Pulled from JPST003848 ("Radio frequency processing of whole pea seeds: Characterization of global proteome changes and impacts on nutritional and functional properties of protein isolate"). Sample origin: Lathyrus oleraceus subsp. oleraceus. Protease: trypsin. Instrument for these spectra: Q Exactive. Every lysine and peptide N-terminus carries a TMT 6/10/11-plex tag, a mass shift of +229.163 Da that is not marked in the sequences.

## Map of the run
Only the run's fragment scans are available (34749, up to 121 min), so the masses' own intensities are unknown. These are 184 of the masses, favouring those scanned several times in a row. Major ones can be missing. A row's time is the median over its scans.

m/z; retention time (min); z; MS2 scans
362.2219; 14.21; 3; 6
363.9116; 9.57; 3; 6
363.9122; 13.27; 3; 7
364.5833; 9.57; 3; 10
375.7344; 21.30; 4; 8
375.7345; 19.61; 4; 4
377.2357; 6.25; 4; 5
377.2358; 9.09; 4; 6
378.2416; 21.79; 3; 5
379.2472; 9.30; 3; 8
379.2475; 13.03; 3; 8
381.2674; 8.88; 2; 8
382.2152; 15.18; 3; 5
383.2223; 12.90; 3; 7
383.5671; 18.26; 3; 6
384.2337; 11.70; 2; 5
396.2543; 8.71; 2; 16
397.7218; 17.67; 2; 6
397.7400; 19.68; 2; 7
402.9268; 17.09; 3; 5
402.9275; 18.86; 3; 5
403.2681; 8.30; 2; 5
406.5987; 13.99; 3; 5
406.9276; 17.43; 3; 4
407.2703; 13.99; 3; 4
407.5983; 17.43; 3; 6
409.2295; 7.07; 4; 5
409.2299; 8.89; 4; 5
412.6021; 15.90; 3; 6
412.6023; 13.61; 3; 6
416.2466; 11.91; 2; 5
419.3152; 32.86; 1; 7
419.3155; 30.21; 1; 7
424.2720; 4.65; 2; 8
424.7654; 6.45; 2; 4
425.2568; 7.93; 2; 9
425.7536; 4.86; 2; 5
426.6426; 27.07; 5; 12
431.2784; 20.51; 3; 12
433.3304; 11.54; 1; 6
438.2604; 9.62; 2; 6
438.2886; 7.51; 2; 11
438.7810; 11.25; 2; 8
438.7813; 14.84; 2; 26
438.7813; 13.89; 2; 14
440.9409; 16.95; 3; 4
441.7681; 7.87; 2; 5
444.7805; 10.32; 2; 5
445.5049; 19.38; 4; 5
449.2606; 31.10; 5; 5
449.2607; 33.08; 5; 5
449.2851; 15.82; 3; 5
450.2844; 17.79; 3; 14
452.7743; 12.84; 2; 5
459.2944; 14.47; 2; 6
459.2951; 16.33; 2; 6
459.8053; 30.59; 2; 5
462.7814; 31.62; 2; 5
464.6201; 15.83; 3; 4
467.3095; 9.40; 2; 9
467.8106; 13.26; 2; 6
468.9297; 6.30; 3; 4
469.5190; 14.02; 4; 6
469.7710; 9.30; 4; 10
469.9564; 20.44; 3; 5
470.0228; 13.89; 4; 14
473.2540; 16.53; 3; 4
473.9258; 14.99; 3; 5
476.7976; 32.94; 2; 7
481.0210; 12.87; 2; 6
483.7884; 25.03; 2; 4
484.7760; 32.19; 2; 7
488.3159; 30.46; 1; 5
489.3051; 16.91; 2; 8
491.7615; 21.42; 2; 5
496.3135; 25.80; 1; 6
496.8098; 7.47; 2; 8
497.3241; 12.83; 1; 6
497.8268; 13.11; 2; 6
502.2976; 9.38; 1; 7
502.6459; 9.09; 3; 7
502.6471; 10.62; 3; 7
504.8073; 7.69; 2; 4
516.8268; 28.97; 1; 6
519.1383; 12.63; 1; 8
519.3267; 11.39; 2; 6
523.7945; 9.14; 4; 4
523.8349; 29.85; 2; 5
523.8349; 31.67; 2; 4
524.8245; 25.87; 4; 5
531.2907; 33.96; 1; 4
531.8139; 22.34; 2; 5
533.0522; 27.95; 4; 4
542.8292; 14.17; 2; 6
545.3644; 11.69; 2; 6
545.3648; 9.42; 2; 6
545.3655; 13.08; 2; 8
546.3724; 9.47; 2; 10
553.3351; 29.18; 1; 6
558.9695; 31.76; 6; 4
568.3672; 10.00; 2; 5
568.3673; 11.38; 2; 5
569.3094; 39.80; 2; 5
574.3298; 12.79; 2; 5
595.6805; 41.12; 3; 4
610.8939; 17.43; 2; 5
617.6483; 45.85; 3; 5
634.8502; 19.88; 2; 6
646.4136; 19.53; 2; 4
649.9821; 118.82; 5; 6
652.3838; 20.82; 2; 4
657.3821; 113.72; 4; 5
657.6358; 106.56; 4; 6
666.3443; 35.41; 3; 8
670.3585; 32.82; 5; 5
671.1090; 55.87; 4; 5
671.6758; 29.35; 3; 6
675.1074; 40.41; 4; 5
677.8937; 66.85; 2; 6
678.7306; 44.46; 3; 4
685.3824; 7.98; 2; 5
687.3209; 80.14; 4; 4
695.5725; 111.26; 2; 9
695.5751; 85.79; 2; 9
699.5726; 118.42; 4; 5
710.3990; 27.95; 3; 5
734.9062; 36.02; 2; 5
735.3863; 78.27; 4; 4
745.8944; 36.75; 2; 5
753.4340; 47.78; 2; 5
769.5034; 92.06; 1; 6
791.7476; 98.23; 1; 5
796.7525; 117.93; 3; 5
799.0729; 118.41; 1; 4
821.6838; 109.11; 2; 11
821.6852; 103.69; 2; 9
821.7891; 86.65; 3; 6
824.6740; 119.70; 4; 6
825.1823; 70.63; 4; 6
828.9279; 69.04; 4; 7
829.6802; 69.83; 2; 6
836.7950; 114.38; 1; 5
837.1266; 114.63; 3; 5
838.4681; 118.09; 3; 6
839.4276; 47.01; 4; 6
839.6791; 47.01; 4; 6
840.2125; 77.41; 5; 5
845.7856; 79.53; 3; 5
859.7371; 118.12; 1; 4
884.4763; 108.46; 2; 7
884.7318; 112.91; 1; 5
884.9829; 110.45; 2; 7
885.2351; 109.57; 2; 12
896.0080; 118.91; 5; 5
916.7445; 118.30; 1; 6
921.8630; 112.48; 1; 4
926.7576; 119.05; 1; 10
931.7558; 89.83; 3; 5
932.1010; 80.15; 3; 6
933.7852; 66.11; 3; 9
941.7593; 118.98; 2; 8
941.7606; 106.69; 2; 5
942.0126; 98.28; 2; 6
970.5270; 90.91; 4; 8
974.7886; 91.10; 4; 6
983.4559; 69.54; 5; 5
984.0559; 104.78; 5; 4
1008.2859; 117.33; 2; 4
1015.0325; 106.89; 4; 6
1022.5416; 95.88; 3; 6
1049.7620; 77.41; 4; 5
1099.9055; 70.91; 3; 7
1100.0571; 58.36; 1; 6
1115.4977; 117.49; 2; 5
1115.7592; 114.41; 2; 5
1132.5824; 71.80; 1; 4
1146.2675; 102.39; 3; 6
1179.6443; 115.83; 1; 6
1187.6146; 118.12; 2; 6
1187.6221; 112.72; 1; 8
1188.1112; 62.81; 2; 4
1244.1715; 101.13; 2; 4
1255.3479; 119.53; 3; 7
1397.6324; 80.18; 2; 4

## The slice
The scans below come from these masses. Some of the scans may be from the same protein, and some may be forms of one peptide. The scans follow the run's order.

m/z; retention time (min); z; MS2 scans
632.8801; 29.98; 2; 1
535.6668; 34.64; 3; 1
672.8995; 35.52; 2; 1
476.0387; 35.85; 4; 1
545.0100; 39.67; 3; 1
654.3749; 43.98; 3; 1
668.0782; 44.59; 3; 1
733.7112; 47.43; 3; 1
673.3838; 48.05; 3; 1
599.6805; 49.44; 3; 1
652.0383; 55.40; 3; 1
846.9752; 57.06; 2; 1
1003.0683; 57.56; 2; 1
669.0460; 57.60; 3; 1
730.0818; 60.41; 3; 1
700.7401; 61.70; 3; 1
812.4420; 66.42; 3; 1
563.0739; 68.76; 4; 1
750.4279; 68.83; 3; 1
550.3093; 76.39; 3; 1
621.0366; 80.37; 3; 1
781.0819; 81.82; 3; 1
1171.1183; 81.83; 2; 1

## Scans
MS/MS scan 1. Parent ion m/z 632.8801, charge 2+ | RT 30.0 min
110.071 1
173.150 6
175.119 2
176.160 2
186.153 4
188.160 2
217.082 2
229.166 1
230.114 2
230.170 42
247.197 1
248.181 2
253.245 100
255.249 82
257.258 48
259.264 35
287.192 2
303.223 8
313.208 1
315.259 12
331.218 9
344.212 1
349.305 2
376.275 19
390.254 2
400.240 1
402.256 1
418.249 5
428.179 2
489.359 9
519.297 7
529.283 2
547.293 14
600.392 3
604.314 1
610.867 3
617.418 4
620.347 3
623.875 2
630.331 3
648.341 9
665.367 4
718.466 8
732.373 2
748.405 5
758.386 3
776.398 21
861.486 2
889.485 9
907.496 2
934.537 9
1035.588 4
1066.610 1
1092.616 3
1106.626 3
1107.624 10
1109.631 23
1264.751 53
Identified fragments:
y(1): 376.275
y(2): 489.359
y(3): 617.418
y(4): 718.466
y(6): 934.537
b(1): 331.218
b(2): 418.249
b(3): 547.293
b(4): 648.341
b(5): 776.398
b(6): 889.485
y(3)-NH3: 600.392
b(2)-H2O: 400.240
b(3)-H2O: 529.283
b(4)-H2O: 630.331
b(5)-H2O: 758.386
a(1): 303.223
a(2): 390.254
a(3): 519.297
a(4): 620.347
a(5): 748.405
a(6): 861.486
prec-H2O++: 623.875
prec: 1264.751
whole tag: 230.170
Assignment: TSETQIK 99%
From: Uncharacterized protein (KIW84_074098, A0A9D4VSV0)

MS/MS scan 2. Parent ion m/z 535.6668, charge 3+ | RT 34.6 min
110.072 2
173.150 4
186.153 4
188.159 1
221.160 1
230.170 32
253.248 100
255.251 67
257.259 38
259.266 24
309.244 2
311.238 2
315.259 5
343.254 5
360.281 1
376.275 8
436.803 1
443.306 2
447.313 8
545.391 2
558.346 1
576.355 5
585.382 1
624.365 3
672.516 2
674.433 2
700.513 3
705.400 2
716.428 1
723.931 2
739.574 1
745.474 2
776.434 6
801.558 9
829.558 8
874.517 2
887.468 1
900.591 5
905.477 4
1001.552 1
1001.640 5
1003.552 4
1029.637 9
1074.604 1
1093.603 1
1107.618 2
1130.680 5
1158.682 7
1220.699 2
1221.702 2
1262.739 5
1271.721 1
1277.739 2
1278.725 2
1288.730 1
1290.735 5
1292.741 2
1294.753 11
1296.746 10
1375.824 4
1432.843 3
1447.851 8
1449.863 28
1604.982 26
Identified fragments:
y(1): 376.275
y(2): 447.313
y(3): 576.355
y(4): 705.400
y(5): 776.434
y(6): 905.477
y(7): 1262.739
b(1): 343.254
b(2): 700.513
b(3): 829.558
b(4): 900.591
b(5): 1029.637
b(6): 1158.682
y(3)-H2O: 558.346
y(6)-H2O: 887.468
a(1): 315.259
a(2): 672.516
a(3): 801.558
a(5): 1001.640
a(6): 1130.680
prec: 1604.982
whole tag: 230.170
Assignment: LKEAEEAK 99%
From: Uncharacterized protein (KIW84_074098, A0A9D4VSV0)

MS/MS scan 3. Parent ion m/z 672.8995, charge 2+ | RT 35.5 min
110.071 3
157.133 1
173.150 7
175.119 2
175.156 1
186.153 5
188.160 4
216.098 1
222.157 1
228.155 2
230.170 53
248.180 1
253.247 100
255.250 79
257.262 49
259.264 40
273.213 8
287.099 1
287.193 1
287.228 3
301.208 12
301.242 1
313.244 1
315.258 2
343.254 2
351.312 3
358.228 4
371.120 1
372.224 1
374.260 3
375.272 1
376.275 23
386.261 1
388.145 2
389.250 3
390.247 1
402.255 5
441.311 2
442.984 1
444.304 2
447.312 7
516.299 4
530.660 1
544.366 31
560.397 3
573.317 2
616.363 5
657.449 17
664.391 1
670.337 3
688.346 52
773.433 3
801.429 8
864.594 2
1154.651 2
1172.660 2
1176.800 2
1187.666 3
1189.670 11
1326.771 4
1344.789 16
Identified fragments:
y(1): 376.275
y(2): 447.312
y(3): 544.366
y(4): 657.449
b(1): 301.208
b(2): 402.255
b(3): 516.299
b(4): 573.317
b(5): 688.346
b(6): 801.429
b(5)-H2O: 670.337
a(1): 273.213
a(2): 374.260
a(6): 773.433
prec-NH3++: 664.391
prec: 1344.789
internal-NGD: 287.099
internal-TNGD: 388.145
whole tag: 230.170
Assignment: ATNGDLPAK 99%
From: Uncharacterized protein (KIW84_074098, A0A9D4VSV0)

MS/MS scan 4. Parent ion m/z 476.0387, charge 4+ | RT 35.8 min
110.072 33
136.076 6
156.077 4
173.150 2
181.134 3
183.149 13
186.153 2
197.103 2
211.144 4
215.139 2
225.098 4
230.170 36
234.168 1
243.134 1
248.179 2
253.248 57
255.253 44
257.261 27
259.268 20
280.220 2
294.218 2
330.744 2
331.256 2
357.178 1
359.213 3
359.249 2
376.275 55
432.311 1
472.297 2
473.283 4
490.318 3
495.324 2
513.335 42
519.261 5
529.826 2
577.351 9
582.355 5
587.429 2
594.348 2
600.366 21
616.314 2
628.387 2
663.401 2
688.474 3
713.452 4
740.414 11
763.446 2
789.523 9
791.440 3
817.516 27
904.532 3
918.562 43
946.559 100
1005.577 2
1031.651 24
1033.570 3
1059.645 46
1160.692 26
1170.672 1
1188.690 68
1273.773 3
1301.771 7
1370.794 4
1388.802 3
Identified fragments:
y(1): 376.275
y(2): 513.335
y(3): 600.366
y(4): 713.452
b(1): 587.429
b(1)++: 294.218
b(2): 688.474
b(3): 817.516
b(4): 946.559
b(5): 1059.645
b(6): 1188.690
b(7): 1301.771
b(8): 1388.802
y(1)-NH3: 359.249
y(2)-H2O: 495.324
y(3)-H2O: 582.355
b(6)-H2O: 1170.672
b(8)-H2O: 1370.794
a(3): 789.523
a(4): 918.562
a(5): 1031.651
a(6): 1160.692
a(7): 1273.773
internal-SH-CO: 197.103
internal-EL-CO: 215.139
internal-SH: 225.098
internal-EL: 243.134
imm H: 110.072
whole tag: 230.170
Assignment: KTEELELSHK 99%
From: Uncharacterized protein (KIW84_074098, A0A9D4VSV0)

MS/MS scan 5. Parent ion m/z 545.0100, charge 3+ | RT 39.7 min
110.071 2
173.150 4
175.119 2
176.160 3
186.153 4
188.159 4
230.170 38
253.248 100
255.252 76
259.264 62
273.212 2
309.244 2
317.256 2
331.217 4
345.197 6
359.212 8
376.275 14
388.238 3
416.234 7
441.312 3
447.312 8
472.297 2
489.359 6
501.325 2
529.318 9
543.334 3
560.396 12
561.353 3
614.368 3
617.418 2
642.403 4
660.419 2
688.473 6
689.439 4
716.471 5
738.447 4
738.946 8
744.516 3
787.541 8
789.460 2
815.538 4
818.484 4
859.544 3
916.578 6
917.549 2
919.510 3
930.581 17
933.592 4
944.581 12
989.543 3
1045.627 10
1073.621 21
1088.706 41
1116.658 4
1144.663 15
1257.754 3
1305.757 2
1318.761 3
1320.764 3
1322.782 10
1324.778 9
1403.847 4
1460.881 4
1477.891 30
Identified fragments:
y(1): 376.275
y(2): 489.359
y(3): 560.396
y(4): 689.439
y(5): 818.484
y(6): 917.549
b(1): 359.212
b(2): 716.471
b(3): 815.538
b(4): 944.581
b(5): 1073.621
b(6): 1144.663
b(7): 1257.754
a(1): 331.217
a(2): 688.473
a(3): 787.541
a(5): 1045.627
a(6): 1116.658
whole tag: 230.170
Assignment: EKVEEALK 99%
From: Uncharacterized protein (KIW84_074098, A0A9D4VSV0)

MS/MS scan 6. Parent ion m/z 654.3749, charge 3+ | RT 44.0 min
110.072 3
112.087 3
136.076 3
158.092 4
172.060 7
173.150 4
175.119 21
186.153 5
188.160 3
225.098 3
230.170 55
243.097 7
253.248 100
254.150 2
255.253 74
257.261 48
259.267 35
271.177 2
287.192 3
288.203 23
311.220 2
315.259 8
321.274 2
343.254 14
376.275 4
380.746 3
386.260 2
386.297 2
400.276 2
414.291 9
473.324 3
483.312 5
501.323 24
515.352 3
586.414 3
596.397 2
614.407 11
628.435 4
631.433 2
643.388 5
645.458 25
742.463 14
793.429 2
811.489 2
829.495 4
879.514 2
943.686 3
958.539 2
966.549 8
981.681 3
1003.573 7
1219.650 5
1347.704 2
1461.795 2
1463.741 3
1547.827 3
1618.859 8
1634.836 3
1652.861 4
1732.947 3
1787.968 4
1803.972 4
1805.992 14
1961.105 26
Identified fragments:
y(1): 175.119
y(3): 645.458
y(4)++: 380.746
y(6): 1003.573
y(8): 1219.650
y(9): 1347.704
y(11): 1547.827
y(12): 1618.859
b(1): 343.254
b(2): 414.291
b(3): 501.323
b(4): 614.407
b(5): 742.463
b(6): 829.495
b(7): 958.539
y(1)-NH3: 158.092
y(2)-NH3: 515.352
y(3)-NH3: 628.435
b(3)-H2O: 483.312
b(4)-H2O: 596.397
b(6)-H2O: 811.489
a(1): 315.259
a(2): 386.297
a(3): 473.324
a(4): 586.414
prec: 1961.105
imm R-NH3: 112.087
whole tag: 230.170
Assignment: LASLQSENEDLKR 99%
From: Uncharacterized protein (KIW84_074098, A0A9D4VSV0)

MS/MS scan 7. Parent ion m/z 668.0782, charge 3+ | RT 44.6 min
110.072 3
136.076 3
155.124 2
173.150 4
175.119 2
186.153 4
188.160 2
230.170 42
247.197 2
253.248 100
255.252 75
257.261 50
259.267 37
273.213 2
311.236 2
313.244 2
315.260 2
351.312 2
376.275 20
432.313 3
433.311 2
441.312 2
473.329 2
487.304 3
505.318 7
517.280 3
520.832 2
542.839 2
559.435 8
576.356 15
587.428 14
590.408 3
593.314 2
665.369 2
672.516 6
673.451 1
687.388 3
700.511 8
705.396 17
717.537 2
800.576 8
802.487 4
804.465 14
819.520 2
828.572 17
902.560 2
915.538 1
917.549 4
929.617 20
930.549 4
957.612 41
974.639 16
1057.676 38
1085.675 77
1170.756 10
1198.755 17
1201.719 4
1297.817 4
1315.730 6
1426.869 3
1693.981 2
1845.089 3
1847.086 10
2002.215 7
Identified fragments:
y(1): 376.275
y(2): 505.318
y(3): 576.356
y(4): 705.396
y(5): 804.465
y(6): 917.549
b(1): 587.428
b(2): 700.511
b(3): 828.572
b(4): 957.612
b(5): 1085.675
b(6): 1198.755
b(7): 1297.817
b(8): 1426.869
y(2)-H2O: 487.304
y(4)-H2O: 687.388
a(1): 559.435
a(2): 672.516
a(3): 800.576
a(4): 929.617
a(5): 1057.676
a(6): 1170.756
prec: 2002.215
whole tag: 230.170
Assignment: KLQEQIVEAEK 99%
From: Uncharacterized protein (KIW84_074098, A0A9D4VSV0)

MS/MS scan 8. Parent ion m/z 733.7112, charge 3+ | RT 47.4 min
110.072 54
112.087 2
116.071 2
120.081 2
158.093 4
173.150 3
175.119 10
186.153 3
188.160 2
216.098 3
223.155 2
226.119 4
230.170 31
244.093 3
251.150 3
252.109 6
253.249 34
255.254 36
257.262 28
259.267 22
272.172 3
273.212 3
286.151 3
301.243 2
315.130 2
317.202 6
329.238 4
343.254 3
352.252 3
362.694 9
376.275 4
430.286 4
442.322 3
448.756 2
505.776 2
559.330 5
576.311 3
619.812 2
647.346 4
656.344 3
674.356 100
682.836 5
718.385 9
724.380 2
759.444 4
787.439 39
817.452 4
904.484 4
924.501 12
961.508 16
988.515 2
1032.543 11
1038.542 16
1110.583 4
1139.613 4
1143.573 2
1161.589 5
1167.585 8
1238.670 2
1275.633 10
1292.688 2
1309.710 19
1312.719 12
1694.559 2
Identified fragments:
y(1): 175.119
y(5): 576.311
y(6): 647.346
y(7): 718.385
y(8): 817.452
y(9): 904.484
y(10): 961.508
y(11): 1032.543
y(12): 1161.589
y(13): 1275.633
b(1): 317.202
b(2): 430.286
b(3): 559.330
b(4): 674.356
b(5): 787.439
b(6): 924.501
b(7): 1038.542
b(8): 1167.585
b(9)++: 619.812
y(1)-NH3: 158.093
y(2)-NH3: 286.151
y(12)-H2O: 1143.573
b(4)-H2O: 656.344
b(11)-H2O++: 682.836
a(5): 759.444
internal-AGS: 216.098
internal-LH-CO: 223.155
internal-NE: 244.093
internal-LH: 251.150
internal-HN: 252.109
internal-NEA: 315.130
imm H: 110.072
imm R-NH3: 112.087
whole tag: 230.170
Assignment: SLEDLHNEAGSVAATATQR 99%
From: Uncharacterized protein (KIW84_074098, A0A9D4VSV0)

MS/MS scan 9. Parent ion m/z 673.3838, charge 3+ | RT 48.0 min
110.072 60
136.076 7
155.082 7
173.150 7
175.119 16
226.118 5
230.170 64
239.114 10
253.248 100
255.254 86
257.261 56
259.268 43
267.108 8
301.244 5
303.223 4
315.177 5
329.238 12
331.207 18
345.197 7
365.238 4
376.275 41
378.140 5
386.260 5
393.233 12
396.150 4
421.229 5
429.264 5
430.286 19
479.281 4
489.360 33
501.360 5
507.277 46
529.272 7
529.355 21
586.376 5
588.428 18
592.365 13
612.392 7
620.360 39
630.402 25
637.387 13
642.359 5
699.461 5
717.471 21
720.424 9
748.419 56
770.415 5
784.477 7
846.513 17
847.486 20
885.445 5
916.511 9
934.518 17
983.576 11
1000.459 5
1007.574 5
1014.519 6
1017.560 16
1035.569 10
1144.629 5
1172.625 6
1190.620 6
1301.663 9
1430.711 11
Identified fragments:
y(1): 376.275
y(2): 489.360
y(3): 588.428
y(4): 717.471
y(5): 846.513
y(6): 983.576
b(1): 393.233
b(2): 507.277
b(3): 620.360
b(4): 748.419
b(5): 847.486
b(6): 934.518
b(7): 1035.569
b(8): 1172.625
b(9): 1301.663
b(10): 1430.711
y(4)-H2O: 699.461
b(6)-H2O: 916.511
b(7)-H2O: 1017.560
a(1): 365.238
a(2): 479.281
a(3): 592.365
a(4): 720.424
a(7): 1007.574
a(8): 1144.629
internal-TH: 239.114
internal-HE: 267.108
internal-HEE-H2O: 378.140
internal-HEE: 396.150
imm H: 110.072
imm Y: 136.076
whole tag: 230.170
Assignment: YNLQVSTHEEVLK 99%
From: Uncharacterized protein (KIW84_074098, A0A9D4VSV0)
Probably co-isolated: VTVTPGATDDQIM(ox)DGVR (3+, m/z 674.01): y(1) 175.119, y(3) 331.207, b(2) 430.286, b(3) 529.355, b(4) 630.402, b(6) 784.477

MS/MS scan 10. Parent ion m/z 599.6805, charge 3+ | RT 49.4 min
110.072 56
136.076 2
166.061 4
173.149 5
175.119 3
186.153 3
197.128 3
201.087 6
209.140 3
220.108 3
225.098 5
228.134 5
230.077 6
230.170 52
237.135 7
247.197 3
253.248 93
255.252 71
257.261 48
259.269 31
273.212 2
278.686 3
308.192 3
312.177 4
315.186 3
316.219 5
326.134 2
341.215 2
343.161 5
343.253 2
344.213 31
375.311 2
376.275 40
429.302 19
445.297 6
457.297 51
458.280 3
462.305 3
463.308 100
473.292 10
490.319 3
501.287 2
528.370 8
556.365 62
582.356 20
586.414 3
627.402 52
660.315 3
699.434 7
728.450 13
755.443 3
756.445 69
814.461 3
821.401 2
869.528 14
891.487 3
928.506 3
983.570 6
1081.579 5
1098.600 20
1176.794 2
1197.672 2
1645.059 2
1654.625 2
Identified fragments:
y(1): 376.275
y(2): 463.308
y(4): 699.434
y(5): 814.461
y(6): 928.506
b(1): 344.213
b(2): 457.297
b(3): 556.365
b(4): 627.402
b(5): 756.445
b(6): 869.528
b(7): 983.570
b(8): 1098.600
b(9): 1197.672
y(2)-H2O: 445.297
y(3)-H2O: 582.356
y(4)-H2O++: 341.215
b(8)-NH3: 1081.579
a(1): 316.219
a(2): 429.302
a(3): 528.370
a(5): 728.450
internal-AE: 201.087
internal-VH-CO: 209.140
internal-HS: 225.098
internal-LN: 228.134
internal-ND: 230.077
internal-VH: 237.135
internal-LND: 343.161
imm H: 110.072
whole tag: 230.170
Assignment: NLVAELNDVHSK 99%
From: Uncharacterized protein (KIW84_074098, A0A9D4VSV0)

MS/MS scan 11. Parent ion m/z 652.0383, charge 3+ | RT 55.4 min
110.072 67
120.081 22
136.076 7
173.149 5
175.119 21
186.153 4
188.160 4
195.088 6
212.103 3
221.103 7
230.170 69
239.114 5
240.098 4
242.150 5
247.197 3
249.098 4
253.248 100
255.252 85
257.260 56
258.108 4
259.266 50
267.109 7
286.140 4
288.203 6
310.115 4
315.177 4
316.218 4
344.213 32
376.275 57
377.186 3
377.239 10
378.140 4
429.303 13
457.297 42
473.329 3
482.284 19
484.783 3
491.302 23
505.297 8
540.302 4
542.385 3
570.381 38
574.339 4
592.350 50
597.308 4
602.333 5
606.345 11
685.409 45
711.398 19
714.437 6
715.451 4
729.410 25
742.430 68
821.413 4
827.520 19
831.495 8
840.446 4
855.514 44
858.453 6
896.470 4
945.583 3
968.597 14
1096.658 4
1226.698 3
Identified fragments:
y(1): 376.275
y(2): 491.302
y(3): 592.350
y(4): 729.410
y(5): 858.453
b(1): 344.213
b(2): 457.297
b(3): 570.381
b(4): 685.409
b(5): 742.430
b(6): 855.514
b(7): 968.597
b(8): 1096.658
y(3)-H2O: 574.339
y(4)-H2O: 711.398
y(5)-H2O: 840.446
a(1): 316.218
a(2): 429.303
a(3): 542.385
a(5): 714.437
a(6): 827.520
internal-HT-H2O: 221.103
internal-HT: 239.114
internal-QE-H2O: 240.098
internal-LQ: 242.150
internal-EH-H2O: 249.098
internal-QE: 258.108
internal-EH: 267.109
internal-LN(deam)G: 286.140
imm H: 110.072
whole tag: 230.170
Assignment: NLLN(deam)GLLQEHTDK 99%
From: Uncharacterized protein (KIW84_074098, A0A9D4VSV0)

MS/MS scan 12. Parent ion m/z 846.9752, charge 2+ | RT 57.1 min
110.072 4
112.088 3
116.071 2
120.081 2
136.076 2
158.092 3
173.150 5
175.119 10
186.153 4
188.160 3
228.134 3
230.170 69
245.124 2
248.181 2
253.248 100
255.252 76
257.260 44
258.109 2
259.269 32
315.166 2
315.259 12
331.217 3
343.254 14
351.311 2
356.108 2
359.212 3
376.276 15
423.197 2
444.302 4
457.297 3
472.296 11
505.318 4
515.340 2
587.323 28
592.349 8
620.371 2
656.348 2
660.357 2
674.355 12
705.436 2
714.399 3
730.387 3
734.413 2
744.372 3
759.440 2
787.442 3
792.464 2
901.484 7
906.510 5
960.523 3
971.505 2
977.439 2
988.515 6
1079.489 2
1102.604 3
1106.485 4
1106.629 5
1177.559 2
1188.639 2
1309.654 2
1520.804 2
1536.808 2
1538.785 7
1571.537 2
Identified fragments:
y(1): 376.276
y(2): 505.318
y(3): 592.349
y(4): 705.436
y(5): 792.464
y(6): 906.510
y(8): 1106.629
b(1): 343.254
b(2): 472.296
b(3): 587.323
b(4): 674.355
b(5): 787.442
b(6): 901.484
b(7): 988.515
b(9): 1188.639
b(4)-H2O: 656.348
a(1): 315.259
a(2): 444.302
a(5): 759.440
a(7): 960.523
internal-SLN: 315.166
whole tag: 230.170
Assignment: LEDSLNSLSEK 99%
From: Uncharacterized protein (KIW84_074098, A0A9D4VSV0)

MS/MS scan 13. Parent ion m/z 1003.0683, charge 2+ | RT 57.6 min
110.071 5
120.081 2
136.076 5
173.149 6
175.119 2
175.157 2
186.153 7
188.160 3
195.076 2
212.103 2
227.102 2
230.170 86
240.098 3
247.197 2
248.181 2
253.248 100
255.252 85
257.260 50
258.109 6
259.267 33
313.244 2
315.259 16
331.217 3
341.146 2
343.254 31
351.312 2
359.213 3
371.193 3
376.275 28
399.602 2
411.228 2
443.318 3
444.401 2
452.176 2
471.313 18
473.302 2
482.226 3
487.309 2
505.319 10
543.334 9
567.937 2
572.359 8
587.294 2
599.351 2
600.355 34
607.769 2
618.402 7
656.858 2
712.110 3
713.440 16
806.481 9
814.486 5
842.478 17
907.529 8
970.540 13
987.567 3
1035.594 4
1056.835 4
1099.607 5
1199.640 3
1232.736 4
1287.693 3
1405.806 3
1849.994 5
Identified fragments:
y(1): 376.275
y(2): 505.319
y(3): 618.402
y(5): 806.481
y(6): 907.529
y(7): 1035.594
b(1): 343.254
b(2): 471.313
b(3): 600.355
b(4): 713.440
b(5): 842.478
b(6): 970.540
b(8): 1199.640
y(2)-H2O: 487.309
a(1): 315.259
a(2): 443.318
a(3): 572.359
a(5): 814.486
internal-QEL: 371.193
whole tag: 230.170
Assignment: IQELEQQTSTLEK 99%
From: Uncharacterized protein (KIW84_074098, A0A9D4VSV0)

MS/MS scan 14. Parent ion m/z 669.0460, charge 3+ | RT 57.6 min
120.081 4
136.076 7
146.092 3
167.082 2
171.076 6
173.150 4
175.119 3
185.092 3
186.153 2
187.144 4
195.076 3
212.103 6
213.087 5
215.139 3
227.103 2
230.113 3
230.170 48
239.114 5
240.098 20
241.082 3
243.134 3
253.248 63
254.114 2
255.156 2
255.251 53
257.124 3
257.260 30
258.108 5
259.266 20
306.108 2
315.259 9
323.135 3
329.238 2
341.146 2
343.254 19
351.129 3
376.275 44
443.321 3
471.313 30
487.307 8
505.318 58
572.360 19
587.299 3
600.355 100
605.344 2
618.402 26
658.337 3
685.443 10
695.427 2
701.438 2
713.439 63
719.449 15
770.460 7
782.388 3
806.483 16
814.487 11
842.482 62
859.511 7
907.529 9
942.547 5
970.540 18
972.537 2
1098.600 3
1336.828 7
Same neutral mass as scan 13, at another charge and at about the same time. Recurring here: that scan's b(4), b(5), b(6), y(1), y(2), y(3), y(5) and y(6).
Identified fragments:
y(1): 376.275
y(2): 505.318
y(3): 618.402
y(4): 719.449
y(5): 806.483
y(6): 907.529
b(1): 343.254
b(2): 471.313
b(3): 600.355
b(4): 713.439
b(5): 842.482
b(6): 970.540
b(7): 1098.600
y(2)-H2O: 487.307
y(4)-H2O: 701.438
b(4)-H2O: 695.427
a(1): 315.259
a(2): 443.321
a(3): 572.360
a(4): 685.443
a(5): 814.487
a(6): 942.547
internal-TL-CO: 187.144
internal-QT-H2O: 212.103
internal-TL: 215.139
internal-QT: 230.113
internal-QE-H2O: 240.098
internal-EL: 243.134
internal-QQ: 257.124
internal-QE: 258.108
whole tag: 230.170
Assignment: IQELEQQTSTLEK 99%
From: Uncharacterized protein (KIW84_074098, A0A9D4VSV0)

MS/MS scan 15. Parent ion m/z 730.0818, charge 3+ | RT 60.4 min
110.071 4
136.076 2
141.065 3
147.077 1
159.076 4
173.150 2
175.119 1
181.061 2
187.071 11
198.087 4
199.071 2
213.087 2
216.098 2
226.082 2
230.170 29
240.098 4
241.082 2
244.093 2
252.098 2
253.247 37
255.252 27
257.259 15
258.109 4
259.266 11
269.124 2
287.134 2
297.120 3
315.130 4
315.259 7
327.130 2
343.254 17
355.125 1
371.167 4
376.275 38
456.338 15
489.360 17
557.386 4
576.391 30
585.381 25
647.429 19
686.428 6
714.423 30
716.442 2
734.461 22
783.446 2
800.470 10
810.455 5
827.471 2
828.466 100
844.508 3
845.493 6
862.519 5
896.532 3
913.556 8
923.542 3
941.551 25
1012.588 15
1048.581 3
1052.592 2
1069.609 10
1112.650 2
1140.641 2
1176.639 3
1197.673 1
Identified fragments:
y(1): 376.275
y(2): 489.360
y(3): 576.391
y(4): 647.429
y(5): 734.461
y(6): 862.519
y(8): 1048.581
y(10): 1176.639
b(1): 343.254
b(2): 456.338
b(3): 585.381
b(4): 714.423
b(5): 828.466
b(6): 941.551
b(7): 1012.588
b(8): 1069.609
b(9): 1140.641
b(10): 1197.673
y(6)-H2O: 844.508
y(6)-NH3: 845.493
b(5)-H2O: 810.455
b(6)-H2O: 923.542
b(8)-NH3: 1052.592
a(1): 315.259
a(3): 557.386
a(4): 686.428
a(5): 800.470
a(6): 913.556
a(9): 1112.650
internal-SA-H2O: 141.065
internal-SA: 159.076
internal-GE: 187.071
internal-QS-H2O: 198.087
internal-QS: 216.098
internal-EN-H2O: 226.082
internal-EQ-H2O: 240.098
internal-EN: 244.093
internal-EQ: 258.109
internal-QSA-H2O: 269.124
internal-QSA: 287.134
internal-GEQ-H2O: 297.120
internal-GEQ: 315.130
whole tag: 230.170
Assignment: ILEENIAGAGEQSASLK 99%
From: Uncharacterized protein (KIW84_074098, A0A9D4VSV0)

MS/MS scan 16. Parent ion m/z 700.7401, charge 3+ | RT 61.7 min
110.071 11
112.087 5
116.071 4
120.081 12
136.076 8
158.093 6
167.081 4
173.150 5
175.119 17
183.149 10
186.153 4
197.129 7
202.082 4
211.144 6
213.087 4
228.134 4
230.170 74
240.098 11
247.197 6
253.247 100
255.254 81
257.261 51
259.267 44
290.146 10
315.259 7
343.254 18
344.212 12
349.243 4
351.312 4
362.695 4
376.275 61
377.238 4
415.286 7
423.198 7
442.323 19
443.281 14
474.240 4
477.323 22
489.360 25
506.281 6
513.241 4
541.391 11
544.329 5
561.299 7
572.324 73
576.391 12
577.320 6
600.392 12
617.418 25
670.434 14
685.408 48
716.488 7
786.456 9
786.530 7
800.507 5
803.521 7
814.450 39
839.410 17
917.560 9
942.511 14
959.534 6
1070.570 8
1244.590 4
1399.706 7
Identified fragments:
y(1): 376.275
y(2): 489.360
y(3): 617.418
y(4): 716.488
y(5): 803.521
y(6): 917.560
b(1): 344.212
b(2): 443.281
b(3): 572.324
b(4): 685.408
b(5): 814.450
b(6): 942.511
b(7): 1070.570
y(3)-NH3: 600.392
a(2): 415.286
a(3): 544.329
a(5): 786.456
whole tag: 230.170
Assignment: NVELEQQLNSVQLK 99%
From: Uncharacterized protein (KIW84_074098, A0A9D4VSV0)

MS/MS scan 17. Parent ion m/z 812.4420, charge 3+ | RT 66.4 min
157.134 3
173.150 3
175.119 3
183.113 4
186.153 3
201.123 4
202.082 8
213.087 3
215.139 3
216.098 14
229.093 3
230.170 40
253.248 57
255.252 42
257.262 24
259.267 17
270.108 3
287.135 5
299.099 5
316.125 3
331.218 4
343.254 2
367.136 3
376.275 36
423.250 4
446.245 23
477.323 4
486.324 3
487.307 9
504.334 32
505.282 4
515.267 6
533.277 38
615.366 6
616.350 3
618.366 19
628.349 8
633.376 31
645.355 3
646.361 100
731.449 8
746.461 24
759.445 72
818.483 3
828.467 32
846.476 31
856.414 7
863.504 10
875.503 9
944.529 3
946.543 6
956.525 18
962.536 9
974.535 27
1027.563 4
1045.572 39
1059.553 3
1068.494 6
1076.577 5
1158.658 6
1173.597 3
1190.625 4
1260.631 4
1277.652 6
Identified fragments:
y(1): 376.275
y(2): 504.334
y(3): 633.376
y(4): 746.461
y(5): 875.503
y(6): 962.536
y(7): 1076.577
y(8): 1190.625
y(9): 1277.652
b(1): 331.218
b(2): 446.245
b(3): 533.277
b(4): 646.361
b(5): 759.445
b(6): 846.476
b(7): 974.535
b(8): 1045.572
b(9): 1158.658
y(2)-H2O: 486.324
y(2)-NH3: 487.307
y(3)-H2O: 615.366
y(3)-NH3: 616.350
y(6)-H2O: 944.529
y(7)-NH3: 1059.553
y(8)-NH3: 1173.597
y(9)-NH3: 1260.631
b(3)-H2O: 515.267
b(4)-H2O: 628.349
b(6)-H2O: 828.467
b(7)-H2O: 956.525
b(8)-H2O: 1027.563
a(3): 505.282
a(4): 618.366
a(5): 731.449
a(6): 818.483
a(7): 946.543
internal-SL-H2O: 183.113
internal-SL: 201.123
internal-SN: 202.082
internal-SQ: 216.098
internal-NN: 229.093
internal-SQA: 287.135
internal-SNN: 316.125
whole tag: 230.170
Assignment: TDSLLSQALSNNSELEQK 99%
From: Uncharacterized protein (KIW84_074098, A0A9D4VSV0)

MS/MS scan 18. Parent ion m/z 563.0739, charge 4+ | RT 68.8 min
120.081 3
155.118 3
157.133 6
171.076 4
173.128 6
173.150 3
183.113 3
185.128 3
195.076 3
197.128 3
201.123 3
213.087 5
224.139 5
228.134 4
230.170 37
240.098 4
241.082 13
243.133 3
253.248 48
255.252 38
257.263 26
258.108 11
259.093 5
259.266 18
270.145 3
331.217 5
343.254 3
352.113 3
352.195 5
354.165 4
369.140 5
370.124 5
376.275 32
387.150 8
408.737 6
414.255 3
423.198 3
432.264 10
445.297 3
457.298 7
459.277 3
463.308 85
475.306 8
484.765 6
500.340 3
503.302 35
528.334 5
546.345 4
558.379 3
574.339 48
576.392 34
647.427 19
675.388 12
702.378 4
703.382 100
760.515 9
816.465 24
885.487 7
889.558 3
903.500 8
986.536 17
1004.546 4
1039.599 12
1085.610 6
Identified fragments:
y(1): 376.275
y(2): 463.308
y(3): 576.392
y(4): 647.427
y(5): 760.515
y(6): 889.558
b(1): 331.217
b(2): 432.264
b(3): 503.302
b(4): 574.339
b(5): 703.382
b(6): 816.465
b(7): 903.500
b(8): 1004.546
y(2)-H2O: 445.297
y(3)-H2O: 558.379
b(2)-H2O: 414.255
b(7)-H2O: 885.487
b(8)-H2O: 986.536
b(9)-H2O: 1085.610
a(3): 475.306
a(4): 546.345
a(5): 675.388
internal-LA-CO: 157.133
internal-LS-CO: 173.128
internal-LS-H2O: 183.113
internal-LA: 185.128
internal-LS: 201.123
internal-VQ: 228.134
internal-QE-H2O: 240.098
internal-EE-H2O: 241.082
internal-EL: 243.133
internal-QE: 258.108
internal-EE: 259.093
internal-QEE-H2O: 369.140
internal-QEE: 387.150
whole tag: 230.170
Assignment: TTAAELSTVQEELALSK 99%
From: Uncharacterized protein (KIW84_074098, A0A9D4VSV0)

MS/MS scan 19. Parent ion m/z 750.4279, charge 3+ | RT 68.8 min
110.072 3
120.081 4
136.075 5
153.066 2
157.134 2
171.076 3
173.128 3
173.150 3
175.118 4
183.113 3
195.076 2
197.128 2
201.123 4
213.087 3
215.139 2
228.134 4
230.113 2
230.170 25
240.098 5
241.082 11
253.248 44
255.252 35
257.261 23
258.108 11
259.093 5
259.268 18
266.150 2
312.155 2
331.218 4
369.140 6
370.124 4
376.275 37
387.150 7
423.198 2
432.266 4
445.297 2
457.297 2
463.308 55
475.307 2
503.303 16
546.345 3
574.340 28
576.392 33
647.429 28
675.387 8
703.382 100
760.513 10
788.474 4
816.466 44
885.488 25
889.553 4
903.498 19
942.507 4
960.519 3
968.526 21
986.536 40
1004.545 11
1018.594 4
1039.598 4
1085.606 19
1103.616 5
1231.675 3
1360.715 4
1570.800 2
Same neutral mass as scan 18, at another charge and at about the same time. Recurring here: scan 18's b(7), b(8), y(1), y(2), y(3), y(4), y(5) and y(6).
Identified fragments:
y(1): 376.275
y(2): 463.308
y(3): 576.392
y(4): 647.429
y(5): 760.513
y(6): 889.553
y(7): 1018.594
b(1): 331.218
b(2): 432.266
b(3): 503.303
b(4): 574.340
b(5): 703.382
b(6): 816.466
b(7): 903.498
b(8): 1004.545
b(9): 1103.616
b(10): 1231.675
b(11): 1360.715
y(2)-H2O: 445.297
b(7)-H2O: 885.488
b(8)-H2O: 986.536
b(9)-H2O: 1085.606
a(3): 475.307
a(4): 546.345
a(5): 675.387
a(6): 788.474
internal-LS-CO: 173.128
internal-LS-H2O: 183.113
internal-LS: 201.123
internal-VQ: 228.134
internal-QE-CO: 230.113
internal-QE-H2O: 240.098
internal-EE-H2O: 241.082
internal-QE: 258.108
internal-EE: 259.093
internal-QEE-H2O: 369.140
internal-QEE: 387.150
whole tag: 230.170
Assignment: TTAAELSTVQEELALSK 99%
From: Uncharacterized protein (KIW84_074098, A0A9D4VSV0)

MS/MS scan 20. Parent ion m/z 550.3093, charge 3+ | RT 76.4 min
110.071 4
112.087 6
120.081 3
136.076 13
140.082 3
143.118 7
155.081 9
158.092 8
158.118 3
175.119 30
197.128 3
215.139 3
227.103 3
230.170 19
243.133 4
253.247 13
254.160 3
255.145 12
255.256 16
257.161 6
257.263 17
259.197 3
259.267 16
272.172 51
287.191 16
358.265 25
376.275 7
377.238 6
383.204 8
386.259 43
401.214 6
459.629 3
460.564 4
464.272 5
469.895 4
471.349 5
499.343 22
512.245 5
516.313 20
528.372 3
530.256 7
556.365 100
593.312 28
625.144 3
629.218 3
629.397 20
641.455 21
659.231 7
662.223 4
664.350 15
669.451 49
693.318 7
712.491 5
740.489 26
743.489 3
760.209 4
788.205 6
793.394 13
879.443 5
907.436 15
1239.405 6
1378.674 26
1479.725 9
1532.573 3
Identified fragments:
y(1): 175.119
y(4): 516.313
y(5): 629.397
b(1): 377.238
b(2): 464.272
b(3): 593.312
b(4): 664.350
b(5): 793.394
b(6): 907.436
y(1)-NH3: 158.092
y(2)-NH3: 257.161
a(6): 879.443
imm R-NH3: 112.087
imm F: 120.081
whole tag: 230.170
Assignment: FSEAENLLEIVR 99%
From: Uncharacterized protein (KIW84_074098, A0A9D4VSV0)

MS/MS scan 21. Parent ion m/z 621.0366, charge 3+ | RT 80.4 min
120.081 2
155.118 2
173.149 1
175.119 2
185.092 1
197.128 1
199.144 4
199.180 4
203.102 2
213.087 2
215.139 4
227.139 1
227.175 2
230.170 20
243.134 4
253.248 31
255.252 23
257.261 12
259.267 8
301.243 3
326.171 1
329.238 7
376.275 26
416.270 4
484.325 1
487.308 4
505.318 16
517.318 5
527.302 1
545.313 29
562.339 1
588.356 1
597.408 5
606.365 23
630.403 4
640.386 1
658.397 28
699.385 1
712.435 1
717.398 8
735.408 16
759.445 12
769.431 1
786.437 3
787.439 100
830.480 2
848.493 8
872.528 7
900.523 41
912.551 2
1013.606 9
Identified fragments:
y(1): 376.275
y(2): 505.318
y(3): 606.365
y(4): 735.408
y(5): 848.493
b(1): 329.238
b(2): 416.270
b(3): 545.313
b(4): 658.397
b(5): 787.439
b(6): 900.523
b(7): 1013.606
y(2)-H2O: 487.308
y(3)-H2O: 588.356
y(4)-H2O: 717.398
y(5)-H2O: 830.480
b(3)-H2O: 527.302
b(4)-H2O: 640.386
b(5)-H2O: 769.431
a(1): 301.243
a(3): 517.318
a(4): 630.403
a(5): 759.445
a(6): 872.528
internal-LL-CO: 199.180
internal-EL-CO: 215.139
internal-LL: 227.175
internal-EL: 243.134
whole tag: 230.170
Assignment: VSELELLLETEK 99%
From: Uncharacterized protein (KIW84_074098, A0A9D4VSV0)

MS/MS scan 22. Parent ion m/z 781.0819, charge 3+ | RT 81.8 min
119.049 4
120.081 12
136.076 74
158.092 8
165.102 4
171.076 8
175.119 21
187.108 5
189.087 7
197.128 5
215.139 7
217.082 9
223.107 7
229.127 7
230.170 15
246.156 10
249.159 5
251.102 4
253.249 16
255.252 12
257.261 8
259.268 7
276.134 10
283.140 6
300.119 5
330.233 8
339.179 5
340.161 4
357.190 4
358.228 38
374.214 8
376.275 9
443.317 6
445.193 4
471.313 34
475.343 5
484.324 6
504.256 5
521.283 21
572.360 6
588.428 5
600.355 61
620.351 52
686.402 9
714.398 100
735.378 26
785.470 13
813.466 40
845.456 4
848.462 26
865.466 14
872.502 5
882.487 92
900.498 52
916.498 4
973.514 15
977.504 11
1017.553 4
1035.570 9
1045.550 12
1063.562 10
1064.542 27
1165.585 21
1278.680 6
Identified fragments:
y(1): 175.119
y(2): 246.156
y(3): 374.214
y(4): 521.283
y(5): 620.351
y(6): 735.378
y(7): 848.462
y(8): 977.504
y(9): 1064.542
y(10): 1165.585
b(1): 358.228
b(2): 471.313
b(3): 600.355
b(4): 714.398
b(5): 813.466
b(6): 900.498
b(7): 1063.562
y(1)-NH3: 158.092
y(2)-NH3: 229.127
y(3)-NH3: 357.190
y(4)-NH3: 504.256
b(6)-H2O: 882.487
b(7)-H2O: 1045.550
a(1): 330.233
a(2): 443.317
a(3): 572.360
a(4): 686.402
a(5): 785.470
a(6): 872.502
a(7): 1035.570
internal-TS-H2O: 171.076
internal-VS: 187.108
internal-TS: 189.087
internal-LT-H2O: 197.128
internal-LT: 215.139
internal-SE: 217.082
internal-SY-CO: 223.107
internal-SY: 251.102
internal-FQ: 276.134
internal-SELD: 445.193
imm F: 120.081
imm Y: 136.076
whole tag: 230.170
Assignment: QLENVSYLTSELDVFQAR 99%
From: Uncharacterized protein (KIW84_074098, A0A9D4VSV0)

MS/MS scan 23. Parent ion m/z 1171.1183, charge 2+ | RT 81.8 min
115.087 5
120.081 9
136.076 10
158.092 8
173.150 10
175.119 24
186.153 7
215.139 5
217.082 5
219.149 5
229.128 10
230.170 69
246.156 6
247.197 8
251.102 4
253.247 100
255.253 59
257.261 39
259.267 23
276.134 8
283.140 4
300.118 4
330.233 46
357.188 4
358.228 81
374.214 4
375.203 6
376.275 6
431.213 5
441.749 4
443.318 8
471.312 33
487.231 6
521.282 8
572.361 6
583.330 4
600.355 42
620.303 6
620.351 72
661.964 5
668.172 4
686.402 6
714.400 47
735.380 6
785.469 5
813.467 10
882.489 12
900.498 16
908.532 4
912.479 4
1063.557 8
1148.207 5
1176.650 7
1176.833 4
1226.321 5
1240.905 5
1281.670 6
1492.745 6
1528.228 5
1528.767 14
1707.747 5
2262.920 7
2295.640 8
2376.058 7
The same neutral mass as scan 22, at another charge and at about the same time. The peaks in common include that scan's b(6), b(7), y(1), y(2), y(3), y(4), y(5) and y(6).
Identified fragments:
y(1): 175.119
y(2): 246.156
y(3): 374.214
y(4): 521.282
y(5): 620.351
y(6): 735.380
y(13): 1528.767
b(1): 358.228
b(2): 471.312
b(3): 600.355
b(4): 714.400
b(5): 813.467
b(6): 900.498
b(7): 1063.557
b(8): 1176.650
y(1)-NH3: 158.092
y(2)-NH3: 229.128
y(3)-NH3: 357.188
b(3)-NH3: 583.330
b(6)-H2O: 882.489
a(1): 330.233
a(2): 443.318
a(3): 572.361
a(4): 686.402
a(5): 785.469
internal-LT: 215.139
internal-SE: 217.082
internal-SY: 251.102
internal-FQ: 276.134
internal-VFQ: 375.203
internal-LTSE: 431.213
imm F: 120.081
imm Y: 136.076
whole tag: 230.170
Assignment: QLENVSYLTSELDVFQAR 99%
From: Uncharacterized protein (KIW84_074098, A0A9D4VSV0)

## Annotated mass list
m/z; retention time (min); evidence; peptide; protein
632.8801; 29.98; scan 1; TSETQIK; Uncharacterized protein (A0A9D4VSV0)
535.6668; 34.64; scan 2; LKEAEEAK; Uncharacterized protein (A0A9D4VSV0)
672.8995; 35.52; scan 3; ATNGDLPAK; Uncharacterized protein (A0A9D4VSV0)
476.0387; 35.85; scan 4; KTEELELSHK; Uncharacterized protein (A0A9D4VSV0)
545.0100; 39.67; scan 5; EKVEEALK; Uncharacterized protein (A0A9D4VSV0)
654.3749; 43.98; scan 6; LASLQSENEDLKR; Uncharacterized protein (A0A9D4VSV0)
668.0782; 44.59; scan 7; KLQEQIVEAEK; Uncharacterized protein (A0A9D4VSV0)
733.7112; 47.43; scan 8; SLEDLHNEAGSVAATATQR; Uncharacterized protein (A0A9D4VSV0)
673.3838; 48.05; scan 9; YNLQVSTHEEVLK; Uncharacterized protein (A0A9D4VSV0)
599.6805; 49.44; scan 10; NLVAELNDVHSK; Uncharacterized protein (A0A9D4VSV0)
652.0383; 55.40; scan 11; NLLN(deam)GLLQEHTDK; Uncharacterized protein (A0A9D4VSV0)
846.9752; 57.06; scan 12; LEDSLNSLSEK; Uncharacterized protein (A0A9D4VSV0)
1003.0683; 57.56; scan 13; IQELEQQTSTLEK; Uncharacterized protein (A0A9D4VSV0)
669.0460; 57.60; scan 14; IQELEQQTSTLEK; Uncharacterized protein (A0A9D4VSV0)
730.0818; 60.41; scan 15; ILEENIAGAGEQSASLK; Uncharacterized protein (A0A9D4VSV0)
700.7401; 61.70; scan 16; NVELEQQLNSVQLK; Uncharacterized protein (A0A9D4VSV0)
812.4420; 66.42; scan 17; TDSLLSQALSNNSELEQK; Uncharacterized protein (A0A9D4VSV0)
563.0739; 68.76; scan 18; TTAAELSTVQEELALSK; Uncharacterized protein (A0A9D4VSV0)
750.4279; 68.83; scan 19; TTAAELSTVQEELALSK; Uncharacterized protein (A0A9D4VSV0)
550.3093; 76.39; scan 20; FSEAENLLEIVR; Uncharacterized protein (A0A9D4VSV0)
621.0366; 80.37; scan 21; VSELELLLETEK; Uncharacterized protein (A0A9D4VSV0)
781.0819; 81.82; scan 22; QLENVSYLTSELDVFQAR; Uncharacterized protein (A0A9D4VSV0)
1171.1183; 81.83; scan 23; QLENVSYLTSELDVFQAR; Uncharacterized protein (A0A9D4VSV0)

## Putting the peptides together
- Scans 1, 2, 3, 4, 5, 6, 7, 8, 9, 10, 11, 12, 13, 14, 15, 16, 17, 18, 19, 20, 21, 22 and 23: 20 peptides of Uncharacterized protein (KIW84_074098, A0A9D4VSV0). These scans cover residues 29-37, 131-151, 153-165, 269-293, 322-328, 432-449, 452-470, 506-519, 541-561, 625-636, 639-651, 663-680, 712-734, 827-843, 853-865 and 921-932 of its 1360 residues.